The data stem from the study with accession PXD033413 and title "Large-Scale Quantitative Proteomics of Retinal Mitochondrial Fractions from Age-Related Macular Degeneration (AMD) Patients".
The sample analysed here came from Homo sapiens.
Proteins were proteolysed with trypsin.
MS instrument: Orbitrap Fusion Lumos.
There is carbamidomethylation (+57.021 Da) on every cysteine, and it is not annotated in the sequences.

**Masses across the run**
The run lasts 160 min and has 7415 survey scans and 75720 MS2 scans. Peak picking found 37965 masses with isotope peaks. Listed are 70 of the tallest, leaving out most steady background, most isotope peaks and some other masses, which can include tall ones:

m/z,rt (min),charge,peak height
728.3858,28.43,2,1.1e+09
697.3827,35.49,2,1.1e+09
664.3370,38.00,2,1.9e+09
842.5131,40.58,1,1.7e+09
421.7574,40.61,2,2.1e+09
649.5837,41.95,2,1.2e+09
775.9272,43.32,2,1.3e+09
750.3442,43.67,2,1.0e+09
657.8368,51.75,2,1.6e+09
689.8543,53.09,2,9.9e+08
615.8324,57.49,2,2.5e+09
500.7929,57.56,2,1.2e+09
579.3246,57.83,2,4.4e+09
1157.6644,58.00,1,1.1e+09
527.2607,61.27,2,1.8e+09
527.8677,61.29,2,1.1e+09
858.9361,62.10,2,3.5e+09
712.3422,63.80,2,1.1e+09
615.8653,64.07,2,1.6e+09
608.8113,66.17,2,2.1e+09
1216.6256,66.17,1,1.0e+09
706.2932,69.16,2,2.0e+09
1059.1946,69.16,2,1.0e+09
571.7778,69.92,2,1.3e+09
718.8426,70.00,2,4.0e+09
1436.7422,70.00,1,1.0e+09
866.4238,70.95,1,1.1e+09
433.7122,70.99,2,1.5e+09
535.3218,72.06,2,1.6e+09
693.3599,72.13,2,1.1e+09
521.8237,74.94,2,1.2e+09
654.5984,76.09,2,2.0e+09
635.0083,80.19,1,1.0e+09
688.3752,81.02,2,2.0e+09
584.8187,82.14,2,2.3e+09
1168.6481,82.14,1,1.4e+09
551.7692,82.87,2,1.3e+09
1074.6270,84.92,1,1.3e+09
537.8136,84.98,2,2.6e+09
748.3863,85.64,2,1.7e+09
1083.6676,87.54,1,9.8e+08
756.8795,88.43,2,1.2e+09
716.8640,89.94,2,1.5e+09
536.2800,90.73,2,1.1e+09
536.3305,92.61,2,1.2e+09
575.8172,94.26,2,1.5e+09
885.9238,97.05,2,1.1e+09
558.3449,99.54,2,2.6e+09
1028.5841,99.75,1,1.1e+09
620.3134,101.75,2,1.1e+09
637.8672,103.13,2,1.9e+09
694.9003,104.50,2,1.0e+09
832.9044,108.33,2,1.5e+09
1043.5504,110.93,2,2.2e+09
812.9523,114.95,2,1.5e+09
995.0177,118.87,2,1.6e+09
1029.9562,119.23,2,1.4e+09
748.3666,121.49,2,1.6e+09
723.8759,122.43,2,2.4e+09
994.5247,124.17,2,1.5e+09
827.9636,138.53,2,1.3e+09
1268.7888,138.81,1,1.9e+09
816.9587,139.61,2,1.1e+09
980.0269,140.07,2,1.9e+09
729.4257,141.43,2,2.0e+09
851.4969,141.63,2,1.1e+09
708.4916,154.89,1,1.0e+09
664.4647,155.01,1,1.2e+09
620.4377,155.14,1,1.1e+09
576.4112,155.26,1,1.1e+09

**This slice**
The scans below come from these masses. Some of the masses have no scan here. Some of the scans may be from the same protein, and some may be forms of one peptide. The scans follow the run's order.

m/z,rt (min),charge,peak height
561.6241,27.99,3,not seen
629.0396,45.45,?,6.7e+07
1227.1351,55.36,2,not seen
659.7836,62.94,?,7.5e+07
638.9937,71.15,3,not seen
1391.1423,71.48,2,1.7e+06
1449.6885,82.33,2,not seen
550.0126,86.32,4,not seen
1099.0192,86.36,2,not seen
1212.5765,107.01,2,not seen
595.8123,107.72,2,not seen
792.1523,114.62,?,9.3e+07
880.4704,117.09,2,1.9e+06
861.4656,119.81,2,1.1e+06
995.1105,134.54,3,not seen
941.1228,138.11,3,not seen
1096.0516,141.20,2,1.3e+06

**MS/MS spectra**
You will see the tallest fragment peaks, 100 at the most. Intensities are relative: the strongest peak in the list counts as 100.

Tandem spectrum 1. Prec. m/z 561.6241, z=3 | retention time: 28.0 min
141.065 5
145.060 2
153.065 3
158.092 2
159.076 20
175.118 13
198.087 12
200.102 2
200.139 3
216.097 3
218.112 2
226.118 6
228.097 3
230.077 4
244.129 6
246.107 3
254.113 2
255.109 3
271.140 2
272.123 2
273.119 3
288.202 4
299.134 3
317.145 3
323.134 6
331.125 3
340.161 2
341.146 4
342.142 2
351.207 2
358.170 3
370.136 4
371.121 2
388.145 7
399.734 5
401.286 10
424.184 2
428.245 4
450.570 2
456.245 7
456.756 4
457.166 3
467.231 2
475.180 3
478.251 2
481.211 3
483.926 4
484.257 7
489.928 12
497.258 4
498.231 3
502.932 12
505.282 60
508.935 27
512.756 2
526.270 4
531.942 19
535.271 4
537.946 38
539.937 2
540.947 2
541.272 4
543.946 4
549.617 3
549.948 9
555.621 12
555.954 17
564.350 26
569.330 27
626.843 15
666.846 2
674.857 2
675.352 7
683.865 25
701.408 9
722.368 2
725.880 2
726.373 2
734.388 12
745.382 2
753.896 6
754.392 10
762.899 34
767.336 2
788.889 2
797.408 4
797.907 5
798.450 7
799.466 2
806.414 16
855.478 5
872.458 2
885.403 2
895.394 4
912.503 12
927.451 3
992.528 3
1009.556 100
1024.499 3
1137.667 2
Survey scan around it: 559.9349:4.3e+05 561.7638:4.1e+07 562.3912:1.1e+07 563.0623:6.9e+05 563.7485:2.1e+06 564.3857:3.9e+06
Peak labels:
  175.12 y1 +R
  288.20 y2 +L
  401.29 y3 +I
  564.35 y4 +Y
  701.41 y5 +H
  351.21 y5^2+
  399.73 y6^2+ +P
  855.48 y7 +G
  428.25 y7^2+
  912.50 y8 +G
  456.76 y8^2+
  1009.56 y9 +P
  505.28 y9^2+
  569.33 y10^2+ +K
  626.84 y11^2+ +D
  683.87 y12^2+ +N
  734.39 y13^2+ +T
  489.93 y13^3+
  762.90 y14^2+ +G
  508.94 y14^3+
  806.41 y15^2+ +S
  537.95 y15^3+
  159.08 b2 +AS
  216.10 b3 +G
  317.15 b4 +T
  885.40 b10
  158.09 y1-NH3
  992.53 y9-NH3
  674.86 y12-H2O^2+
  675.35 y12-NH3^2+
  725.88 y13-NH3^2+
  753.90 y14-H2O^2+
  754.39 y14-NH3^2+
  797.41 y15-H2O^2+
  797.91 y15-NH3^2+
  141.07 b2-H2O
  198.09 b3-H2O
  299.13 b4-H2O
  555.62 parent-H2O^3+
  555.95 parent-NH3^3+
  145.06 int SG
  228.10 int SGT-H2O
  230.08 int ND
  244.13 int DK
  246.11 int SGT
  255.11 int GTN-H2O
  273.12 int GTN
  331.13 int TND
  358.17 int NDK
  388.15 int GTND
Best hit: ASGTNDKPGGPHYILR
Probability correct: 99%

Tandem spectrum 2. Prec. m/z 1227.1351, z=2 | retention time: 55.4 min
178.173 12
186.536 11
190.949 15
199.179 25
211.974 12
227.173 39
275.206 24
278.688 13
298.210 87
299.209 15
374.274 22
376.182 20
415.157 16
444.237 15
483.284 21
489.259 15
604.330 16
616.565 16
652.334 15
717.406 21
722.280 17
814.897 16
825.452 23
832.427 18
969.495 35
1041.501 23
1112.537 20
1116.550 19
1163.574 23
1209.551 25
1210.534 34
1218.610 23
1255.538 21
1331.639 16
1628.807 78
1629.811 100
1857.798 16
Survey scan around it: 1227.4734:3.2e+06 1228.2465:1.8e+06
Peak labels:
  275.21 y2 +KK
  374.27 y3 +V
  604.33 y5 +DD
  717.41 y6 +I
  832.43 y7 +D
  969.50 y8 +H
  1116.55 y9 +F
  1628.81 y14
  814.90 y14^2+
  227.17 b2 +LI
  298.21 b3 +A
  825.45 b8
  199.18 a2
  1218.61 parent-NH3^2+
  415.16 int NAND
  1629.81 y14 isotope
Best hit: LIAINANDPEASKFHDIDDVKK
Probability correct: 90%

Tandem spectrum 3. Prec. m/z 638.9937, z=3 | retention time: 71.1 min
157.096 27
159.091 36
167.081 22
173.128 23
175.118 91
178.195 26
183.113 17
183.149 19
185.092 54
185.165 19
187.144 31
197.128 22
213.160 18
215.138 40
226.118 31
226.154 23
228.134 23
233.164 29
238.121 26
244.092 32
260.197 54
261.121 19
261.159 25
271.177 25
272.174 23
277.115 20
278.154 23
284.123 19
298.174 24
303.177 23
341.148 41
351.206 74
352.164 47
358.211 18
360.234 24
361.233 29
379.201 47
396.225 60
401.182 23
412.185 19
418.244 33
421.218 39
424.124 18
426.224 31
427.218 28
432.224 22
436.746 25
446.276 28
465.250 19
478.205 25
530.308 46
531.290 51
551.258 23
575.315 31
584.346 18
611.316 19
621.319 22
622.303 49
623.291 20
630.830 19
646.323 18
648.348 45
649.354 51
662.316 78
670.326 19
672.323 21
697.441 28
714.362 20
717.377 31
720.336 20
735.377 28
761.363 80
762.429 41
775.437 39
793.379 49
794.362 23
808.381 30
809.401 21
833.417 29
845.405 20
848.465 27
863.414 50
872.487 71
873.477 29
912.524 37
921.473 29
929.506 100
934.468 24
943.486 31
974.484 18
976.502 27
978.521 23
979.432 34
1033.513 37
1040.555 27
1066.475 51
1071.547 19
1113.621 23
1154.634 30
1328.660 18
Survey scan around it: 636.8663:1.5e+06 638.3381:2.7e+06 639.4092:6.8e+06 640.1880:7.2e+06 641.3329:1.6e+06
Peak labels:
  260.20 y2 +LK
  446.28 y3 +W
  575.32 y4 +E
  775.44 y6 +SL
  872.49 y7 +P
  436.75 y7^2+
  929.51 y8 +G
  465.25 y8^2+
  1154.63 y10 +PQ
  197.13 b2 +VP
  421.22 b4 +SH
  646.32 b6 +PQ
  761.36 b7 +D
  1040.56 y9-NH3
  662.32 b13-NH3^2+
  298.17 int PSL
  427.22 int PSLE
  478.21 int HPQD
  159.09 Imm-W
Best hit: VPSHPQDPQGPSLEWLK
Probability correct: 99%

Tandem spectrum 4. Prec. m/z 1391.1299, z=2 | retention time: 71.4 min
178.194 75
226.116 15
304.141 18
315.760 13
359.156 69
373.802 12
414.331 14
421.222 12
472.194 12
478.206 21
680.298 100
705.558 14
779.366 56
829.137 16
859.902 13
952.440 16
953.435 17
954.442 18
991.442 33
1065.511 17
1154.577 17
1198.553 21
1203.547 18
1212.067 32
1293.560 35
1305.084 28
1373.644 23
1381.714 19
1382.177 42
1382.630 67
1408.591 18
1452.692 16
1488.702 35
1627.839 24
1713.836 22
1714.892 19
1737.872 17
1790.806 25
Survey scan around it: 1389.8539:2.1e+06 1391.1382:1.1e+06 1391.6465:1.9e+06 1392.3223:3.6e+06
Peak labels:
  359.16 y3 +PQD
  680.30 y6 +PSH
  779.37 y7 +V
  991.44 y9 +PD
  1293.56 y12 +GNM
  1408.59 y13 +D
  1305.08 y23^2+
  1488.70 b13
  1790.81 b16 +GNM
  1212.07 b22^2+
  478.21 y4-H2O
  1203.55 b22-NH3^2+
  1382.63 parent-NH3^2+
  226.12 int PQ
Best hit: ATPYNYPVPVRDDGNMPDVPSHPQD
Probability correct: 90%

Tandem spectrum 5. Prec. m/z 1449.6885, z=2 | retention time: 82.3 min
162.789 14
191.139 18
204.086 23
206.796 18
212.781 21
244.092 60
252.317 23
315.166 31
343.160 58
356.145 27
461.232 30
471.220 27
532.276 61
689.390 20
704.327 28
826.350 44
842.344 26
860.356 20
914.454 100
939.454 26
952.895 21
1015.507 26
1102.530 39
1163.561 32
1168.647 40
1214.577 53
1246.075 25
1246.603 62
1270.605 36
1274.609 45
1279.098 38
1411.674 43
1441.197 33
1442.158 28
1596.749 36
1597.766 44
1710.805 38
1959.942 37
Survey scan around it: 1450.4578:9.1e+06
Peak labels:
  461.23 y4
  532.28 y5 +A
  704.33 y7 +GD
  914.45 y9 +PL
  1015.51 y10 +T
  1102.53 y11 +S
  1274.61 y13 +AT
  1411.67 y14 +H
  1596.75 y16 +NA
  1959.94 y19 +SYI
  1214.58 y23^2+
  244.09 b3 +DAG
  343.16 b4 +V
  471.22 b5 +Q
  826.35 b8 +PEE
  939.45 b9 +I
  1246.08 b25-H2O^2+
  1246.60 b25-NH3^2+
  315.17 a4
  1441.20 parent-NH3^2+
  356.15 int PEE
  1597.77 y16 isotope
Best hit: DAGVQPEEISYINAHATSTPLGDAAENK
Probability correct: 99%

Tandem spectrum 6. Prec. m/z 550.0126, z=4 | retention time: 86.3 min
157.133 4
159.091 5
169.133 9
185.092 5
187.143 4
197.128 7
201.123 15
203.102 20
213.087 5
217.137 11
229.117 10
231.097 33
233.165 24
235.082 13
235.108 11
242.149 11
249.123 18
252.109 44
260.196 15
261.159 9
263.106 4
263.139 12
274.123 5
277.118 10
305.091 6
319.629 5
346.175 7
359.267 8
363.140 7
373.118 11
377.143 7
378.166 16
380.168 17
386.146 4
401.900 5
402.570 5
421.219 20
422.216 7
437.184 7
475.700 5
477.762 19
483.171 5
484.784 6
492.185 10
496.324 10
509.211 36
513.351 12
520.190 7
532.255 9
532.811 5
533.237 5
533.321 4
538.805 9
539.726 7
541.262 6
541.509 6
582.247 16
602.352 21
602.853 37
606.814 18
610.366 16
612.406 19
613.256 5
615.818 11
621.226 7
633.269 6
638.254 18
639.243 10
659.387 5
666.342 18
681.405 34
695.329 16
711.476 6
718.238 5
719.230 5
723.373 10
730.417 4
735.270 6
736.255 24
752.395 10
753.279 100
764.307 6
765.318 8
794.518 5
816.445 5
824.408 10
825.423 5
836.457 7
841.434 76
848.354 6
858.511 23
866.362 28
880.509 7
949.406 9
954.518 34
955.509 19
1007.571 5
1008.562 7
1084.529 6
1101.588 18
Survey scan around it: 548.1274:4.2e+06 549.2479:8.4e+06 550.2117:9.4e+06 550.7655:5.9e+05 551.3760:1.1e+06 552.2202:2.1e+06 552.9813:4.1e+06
Peak labels:
  260.20 y2 +LK
  359.27 y3 +V
  496.32 y4 +H
  610.37 y5 +N
  681.41 y6 +A
  841.43 y7 +C
  421.22 y7^2+
  954.52 y8 +L
  477.76 y8^2+
  1101.59 y9 +F
  615.82 y10^2+ +E
  666.34 y11^2+ +T
  252.11 b2 +NH
  380.17 b3 +Q
  509.21 b4 +E
  638.25 b5 +E
  319.63 b5^2+
  753.28 b6 +D
  377.14 b6^2+
  866.36 b7 +L
  824.41 y7-NH3
  606.81 y10-H2O^2+
  235.08 b2-NH3
  363.14 b3-NH3
  492.19 b4-NH3
  621.23 b5-NH3
  735.27 b6-H2O
  736.26 b6-NH3
  848.35 b7-H2O
  949.41 b8-H2O
  475.70 b8-NH3^2+
  539.73 b9-H2O^2+
  613.26 b10-H2O^2+
  201.12 int DL-CO
  203.10 int TE-CO
  213.09 int TE-H2O
  229.12 int DL
  231.10 int TE
  233.17 int FL-CO
  249.12 int EF-CO
  261.16 int FL
  274.12 int LC
  277.12 int EF
  378.17 int TEF
  422.22 int ANHV
Best hit: NHQEEDLTEFLCANHVLK
Probability correct: 99%

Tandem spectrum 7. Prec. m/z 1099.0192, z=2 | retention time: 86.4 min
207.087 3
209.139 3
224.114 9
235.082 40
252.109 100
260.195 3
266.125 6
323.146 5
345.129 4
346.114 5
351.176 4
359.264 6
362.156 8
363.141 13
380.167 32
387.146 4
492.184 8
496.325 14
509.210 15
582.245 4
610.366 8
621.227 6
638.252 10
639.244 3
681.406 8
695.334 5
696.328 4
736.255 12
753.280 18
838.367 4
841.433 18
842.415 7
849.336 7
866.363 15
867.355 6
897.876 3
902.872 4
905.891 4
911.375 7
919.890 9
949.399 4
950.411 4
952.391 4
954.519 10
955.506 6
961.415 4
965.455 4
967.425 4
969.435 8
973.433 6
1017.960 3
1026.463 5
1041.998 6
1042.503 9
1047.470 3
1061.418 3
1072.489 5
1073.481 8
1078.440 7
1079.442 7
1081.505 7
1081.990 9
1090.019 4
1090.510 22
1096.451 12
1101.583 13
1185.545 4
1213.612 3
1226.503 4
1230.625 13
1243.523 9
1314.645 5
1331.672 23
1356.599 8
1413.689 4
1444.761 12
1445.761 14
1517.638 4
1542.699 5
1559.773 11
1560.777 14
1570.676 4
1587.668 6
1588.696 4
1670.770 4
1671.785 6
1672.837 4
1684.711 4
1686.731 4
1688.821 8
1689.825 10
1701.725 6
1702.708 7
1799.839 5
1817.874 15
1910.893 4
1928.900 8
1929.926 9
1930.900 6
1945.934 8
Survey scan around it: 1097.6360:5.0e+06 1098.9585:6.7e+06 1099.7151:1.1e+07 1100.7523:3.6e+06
The same neutral mass as scan 6, at another charge and at about the same time. The peaks in common include scan 6's y2, y3, y4, y5, y6, y7, y8 and y9.
Peak labels:
  260.20 y2 +LK
  359.26 y3 +V
  496.33 y4 +H
  610.37 y5 +N
  681.41 y6 +A
  841.43 y7 +C
  954.52 y8 +L
  1101.58 y9 +F
  1230.63 y10 +E
  1331.67 y11 +T
  1444.76 y12 +L
  1559.77 y13 +D
  1688.82 y14 +E
  1817.87 y15 +E
  1945.93 y16 +Q
  1042.00 y17^2+ +H
  252.11 b2 +NH
  380.17 b3 +Q
  509.21 b4 +E
  638.25 b5 +E
  753.28 b6 +D
  866.36 b7 +L
  1096.45 b9 +TE
  1243.52 b10 +F
  1356.60 b11 +L
  1587.67 b13 +CA
  1701.73 b14 +N
  919.89 b15^2+ +H
  969.44 b16^2+ +V
  1213.61 y10-NH3
  1314.65 y11-NH3
  1671.79 y14-NH3
  1799.84 y15-H2O
  1928.90 y16-NH3
  235.08 b2-NH3
  362.16 b3-H2O
  363.14 b3-NH3
  492.18 b4-NH3
  621.23 b5-NH3
  736.26 b6-NH3
  849.34 b7-NH3
  949.40 b8-H2O
  1078.44 b9-H2O
  1226.50 b10-NH3
  911.38 b15-NH3^2+
  224.11 a2
  838.37 a7
  1090.02 parent-H2O^2+
  1090.51 parent-NH3^2+
  266.13 int HQ
  323.15 int ANH
  351.18 int NHV
  950.41 b8-H2O isotope
  1042.50 y17^2+ isotope
  1079.44 b9-H2O isotope
  1445.76 y12 isotope
  1560.78 y13 isotope
  1689.83 y14 isotope
Best hit: NHQEEDLTEFLCANHVLK
Probability correct: 99%

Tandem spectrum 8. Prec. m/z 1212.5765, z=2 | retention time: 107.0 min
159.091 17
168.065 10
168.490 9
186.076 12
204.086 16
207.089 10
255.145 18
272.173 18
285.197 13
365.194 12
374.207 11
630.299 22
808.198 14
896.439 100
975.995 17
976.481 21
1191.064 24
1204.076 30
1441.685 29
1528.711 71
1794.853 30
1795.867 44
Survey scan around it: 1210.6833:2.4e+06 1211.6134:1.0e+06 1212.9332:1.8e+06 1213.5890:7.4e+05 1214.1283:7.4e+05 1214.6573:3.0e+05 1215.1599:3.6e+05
Peak labels:
  272.17 y2 +PR
  896.44 y6
  1441.69 y11
  1794.85 y16
  630.30 b5
  1528.71 b15
  255.15 y2-NH3
  159.09 Imm-W
  1795.87 y16 isotope
Best hit: GTWERPGGAAPLGYDFWYQPR
Probability correct: 90%

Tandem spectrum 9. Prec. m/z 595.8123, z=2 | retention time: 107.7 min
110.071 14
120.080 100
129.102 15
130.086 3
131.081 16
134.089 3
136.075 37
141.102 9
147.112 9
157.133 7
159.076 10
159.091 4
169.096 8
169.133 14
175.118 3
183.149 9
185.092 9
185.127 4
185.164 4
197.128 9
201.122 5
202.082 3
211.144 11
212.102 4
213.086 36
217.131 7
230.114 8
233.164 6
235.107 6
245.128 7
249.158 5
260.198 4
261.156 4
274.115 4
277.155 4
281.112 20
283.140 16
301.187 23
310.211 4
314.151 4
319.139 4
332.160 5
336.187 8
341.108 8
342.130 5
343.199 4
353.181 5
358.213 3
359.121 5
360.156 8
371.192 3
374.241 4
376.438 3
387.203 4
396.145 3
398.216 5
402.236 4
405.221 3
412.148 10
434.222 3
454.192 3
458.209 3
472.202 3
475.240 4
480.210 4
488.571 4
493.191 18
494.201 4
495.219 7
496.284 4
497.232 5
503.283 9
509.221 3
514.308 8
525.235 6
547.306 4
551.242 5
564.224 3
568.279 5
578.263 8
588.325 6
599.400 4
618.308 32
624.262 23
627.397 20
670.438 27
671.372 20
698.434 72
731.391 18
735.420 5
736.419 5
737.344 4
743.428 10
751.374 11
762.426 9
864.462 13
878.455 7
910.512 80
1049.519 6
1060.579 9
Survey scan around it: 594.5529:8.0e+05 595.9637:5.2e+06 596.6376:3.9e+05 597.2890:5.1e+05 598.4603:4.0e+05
Peak labels:
  281.11 y2 +FD
  493.19 y4 +PD
  564.22 y5 +A
  514.31 b4
  627.40 b5 +L
  698.43 b6 +A
  910.51 b8 +PD
  599.40 a5
  670.44 a6
  358.21 int PLF
  360.16 int PDF
  374.24 int LFL
  120.08 Imm-F
Best hit: RPLFLAPDFD
Probability correct: 98%

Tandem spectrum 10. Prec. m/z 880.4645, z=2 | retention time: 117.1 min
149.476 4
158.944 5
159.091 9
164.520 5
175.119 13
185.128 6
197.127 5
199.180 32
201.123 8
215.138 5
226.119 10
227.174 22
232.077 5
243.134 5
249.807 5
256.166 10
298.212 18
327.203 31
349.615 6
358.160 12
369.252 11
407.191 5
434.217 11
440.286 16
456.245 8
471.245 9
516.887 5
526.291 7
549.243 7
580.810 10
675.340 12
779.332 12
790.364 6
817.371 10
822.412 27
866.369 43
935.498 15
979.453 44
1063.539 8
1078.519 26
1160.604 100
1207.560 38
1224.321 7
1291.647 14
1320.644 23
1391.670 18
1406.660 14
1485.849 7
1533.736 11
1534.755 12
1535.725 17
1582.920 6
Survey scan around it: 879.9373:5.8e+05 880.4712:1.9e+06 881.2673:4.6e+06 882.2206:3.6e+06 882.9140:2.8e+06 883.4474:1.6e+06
Peak labels:
  175.12 y1 +R
  434.22 y3 +CV
  549.24 y4 +D
  779.33 y6 +TE
  866.37 y7 +S
  979.45 y8 +L
  1078.52 y9 +V
  1207.56 y10 +E
  1320.64 y11 +I
  1391.67 y12 +A
  227.17 b2 +IL
  298.21 b3 +A
  369.25 b4 +A
  440.29 b5 +A
  199.18 a2
  185.13 int LA
  201.12 int LS
  215.14 int IE-CO
  243.13 int IE
  256.17 int LAA
  327.20 int LAAA
Best hit: ILAAAIEVLSTEDCVR
Probability correct: 99%

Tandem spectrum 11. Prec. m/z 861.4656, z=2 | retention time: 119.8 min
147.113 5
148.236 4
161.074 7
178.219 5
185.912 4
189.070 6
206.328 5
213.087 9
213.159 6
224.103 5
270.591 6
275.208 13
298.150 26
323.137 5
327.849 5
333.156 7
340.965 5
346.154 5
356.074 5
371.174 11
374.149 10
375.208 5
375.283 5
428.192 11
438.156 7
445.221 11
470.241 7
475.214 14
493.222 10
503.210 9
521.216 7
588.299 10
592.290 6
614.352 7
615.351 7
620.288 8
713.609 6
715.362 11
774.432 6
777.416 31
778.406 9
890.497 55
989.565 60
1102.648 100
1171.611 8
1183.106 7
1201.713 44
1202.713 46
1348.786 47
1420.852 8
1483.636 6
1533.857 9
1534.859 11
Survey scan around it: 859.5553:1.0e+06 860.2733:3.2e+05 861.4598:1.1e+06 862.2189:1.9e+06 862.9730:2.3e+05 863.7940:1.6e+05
Peak labels:
  147.11 y1 +K
  275.21 y2 +K
  614.35 y5 +D(-h2o)EI
  777.42 y6 +Y
  890.50 y7 +L
  989.57 y8 +V
  1102.65 y9 +L
  1201.71 y10 +V
  1348.79 y11 +F
  1533.86 y14 +GGA
  189.07 b2 +GM
  374.15 b5 +GGA
  521.22 b6 +F
  620.29 b7 +V
  503.21 b6-H2O
  715.36 b8-H2O
  161.07 a2
  346.15 a5
  493.22 a6
  592.29 a7
  213.16 int VL
  333.16 int GGAF
  1202.71 y10 isotope
  1534.86 y14 isotope
Best hit: GMGGAFVLVLYD(-h2o)EIKK
Probability correct: 40%
Not ruled out: GMGGAFVLVLYD(-h2o)ELKK - 40%; GMGGAFVLVLYDE(-h2o)IKK - 5%

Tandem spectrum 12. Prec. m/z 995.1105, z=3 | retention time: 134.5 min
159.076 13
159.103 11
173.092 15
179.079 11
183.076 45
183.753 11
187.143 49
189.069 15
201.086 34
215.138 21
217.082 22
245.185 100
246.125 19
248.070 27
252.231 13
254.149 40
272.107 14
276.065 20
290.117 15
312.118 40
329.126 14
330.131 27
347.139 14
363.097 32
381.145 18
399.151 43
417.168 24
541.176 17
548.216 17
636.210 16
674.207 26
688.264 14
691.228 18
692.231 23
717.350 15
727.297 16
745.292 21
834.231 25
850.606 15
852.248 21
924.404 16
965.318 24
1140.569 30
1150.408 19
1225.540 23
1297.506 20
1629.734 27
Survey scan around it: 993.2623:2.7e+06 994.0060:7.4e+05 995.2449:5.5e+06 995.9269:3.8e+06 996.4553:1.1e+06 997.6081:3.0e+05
Peak labels:
  245.19 y2 +LL
  201.09 b2 +EA
  330.13 b3 +E
  417.17 b4 +S
  692.23 b6 +CD
  852.25 b7 +C
  965.32 b8 +L
  1150.41 b10 +QG
  1297.51 b11 +F
  1225.54 b24^2+
  717.35 y8-H2O
  183.08 b2-H2O
  312.12 b3-H2O
  399.15 b4-H2O
  674.21 b6-H2O
  834.23 b7-H2O
  173.09 a2
  159.08 int GT
  187.14 int LT-CO
  189.07 int GM
  215.14 int LT
  217.08 int ES
  248.07 int SC
  272.11 int MGT-H2O
  276.07 int CD
  290.12 int MGT
  347.14 int GMGT
  363.10 int SCD
Best hit: EAESCDCLQGFQLTHSLGGGTGSGMGTLL
Probability correct: 90%

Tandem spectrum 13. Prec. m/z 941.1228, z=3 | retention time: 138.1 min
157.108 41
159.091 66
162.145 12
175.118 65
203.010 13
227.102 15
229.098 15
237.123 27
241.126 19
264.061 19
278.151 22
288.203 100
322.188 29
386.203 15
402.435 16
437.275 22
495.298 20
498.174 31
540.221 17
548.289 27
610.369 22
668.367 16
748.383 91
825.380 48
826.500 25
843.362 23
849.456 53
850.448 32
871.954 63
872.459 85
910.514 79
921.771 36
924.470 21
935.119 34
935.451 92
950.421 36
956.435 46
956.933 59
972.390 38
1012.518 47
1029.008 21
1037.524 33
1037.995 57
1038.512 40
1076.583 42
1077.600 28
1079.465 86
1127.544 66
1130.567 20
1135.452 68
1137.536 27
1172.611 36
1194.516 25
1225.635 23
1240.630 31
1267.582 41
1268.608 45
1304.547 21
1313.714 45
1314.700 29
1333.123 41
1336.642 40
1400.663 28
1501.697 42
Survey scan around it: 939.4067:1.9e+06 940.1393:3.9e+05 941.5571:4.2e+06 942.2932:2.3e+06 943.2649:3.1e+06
Peak labels:
  175.12 y1 +R
  288.20 y2 +L
  548.29 y4 +ME
  950.42 y8
  1079.47 y9 +E
  1194.52 y10 +D
  825.38 y13^2+ +RWL
  956.44 y15^2+ +FD
  1333.12 y22^2+
  910.51 b8
  1172.61 b10 +FD
  871.95 b14^2+
  1137.54 b19^2+
  1267.58 b21^2+ +ME
  157.11 y1-H2O
  610.37 b5-NH3
  1029.01 b17-NH3^2+
  935.12 parent-H2O^3+
  935.45 parent-NH3^3+
  159.09 Imm-W
  872.46 b14^2+ isotope
  956.93 y15^2+ isotope
Best hit: RPLFLAPDFDRWLDESDAEMELR
Probability correct: 90%
Likely co-fragmented peptide: HCAEPFTEYWTCIDYTGQQLFR (3+), giving y2 322.19, b4 498.17, y7 849.46, b8 972.39, y8 1012.52, y9 1127.54, b9 1135.45, y10 1240.63, y11 1400.66

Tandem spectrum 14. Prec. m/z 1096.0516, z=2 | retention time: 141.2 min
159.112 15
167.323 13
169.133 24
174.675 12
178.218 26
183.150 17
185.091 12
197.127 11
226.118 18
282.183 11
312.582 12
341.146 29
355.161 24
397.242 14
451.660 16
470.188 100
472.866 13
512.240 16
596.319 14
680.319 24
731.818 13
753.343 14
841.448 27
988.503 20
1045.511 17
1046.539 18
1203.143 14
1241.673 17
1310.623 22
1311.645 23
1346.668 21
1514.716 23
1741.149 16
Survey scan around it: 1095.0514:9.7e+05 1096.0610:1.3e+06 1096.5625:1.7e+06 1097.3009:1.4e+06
Peak labels:
  341.15 b3 +DPQ
  470.19 b4 +E
  680.32 b6 +PI
  1310.62 b11
  1514.72 b13 +FG
  185.09 a2
  355.16 int PQE
  397.24 int PVLS
Best hit: DPQEPIMKEEIFGPVLSVY
Probability correct: 80%
Not ruled out: none of these - 20%

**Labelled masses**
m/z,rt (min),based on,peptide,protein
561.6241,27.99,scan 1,ASGTNDKPGGPHYILR,ALDH4A1
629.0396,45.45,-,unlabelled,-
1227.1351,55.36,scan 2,LIAINANDPEASKFHDIDDVKK,PPA2
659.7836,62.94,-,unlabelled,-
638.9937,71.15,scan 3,VPSHPQDPQGPSLEWLK,NDUFA3
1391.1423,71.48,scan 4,ATPYNYPVPVRDDGNMPDVPSHPQD,NDUFA3
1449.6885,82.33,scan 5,DAGVQPEEISYINAHATSTPLGDAAENK,OXSM
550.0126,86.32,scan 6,NHQEEDLTEFLCANHVLK,CNPY3
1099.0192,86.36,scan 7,NHQEEDLTEFLCANHVLK,CNPY3
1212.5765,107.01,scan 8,GTWERPGGAAPLGYDFWYQPR,SELENBP1
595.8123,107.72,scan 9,RPLFLAPDFD,HACD3
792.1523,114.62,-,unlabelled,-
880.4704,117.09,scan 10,ILAAAIEVLSTEDCVR,PARS2
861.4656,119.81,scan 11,GMGGAFVLVLYD(-h2o)EIKK (site uncertain),SLC25A4 (or a close relative)
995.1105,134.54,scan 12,EAESCDCLQGFQLTHSLGGGTGSGMGTLL,TUBB4B (or a close relative)
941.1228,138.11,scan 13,RPLFLAPDFDRWLDESDAEMELR,HACD3
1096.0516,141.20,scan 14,DPQEPIMKEEIFGPVLSVY (uncertain),"ALDH4A1, if the peptide is right"

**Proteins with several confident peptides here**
- Scans 3 and 4: 2 peptides of NADH dehydrogenase [ubiquinone] 1 alpha subcomplex subunit 3 (NDUFA3, O95167). These scans cover residues 48-82 of its 84 residues.
- Scans 9 and 13: 2 peptides of Very-long-chain (3R)-3-hydroxyacyl-CoA dehydratase 3 (HACD3, Q9P035). These scans cover residues 99-121 of its 362 residues.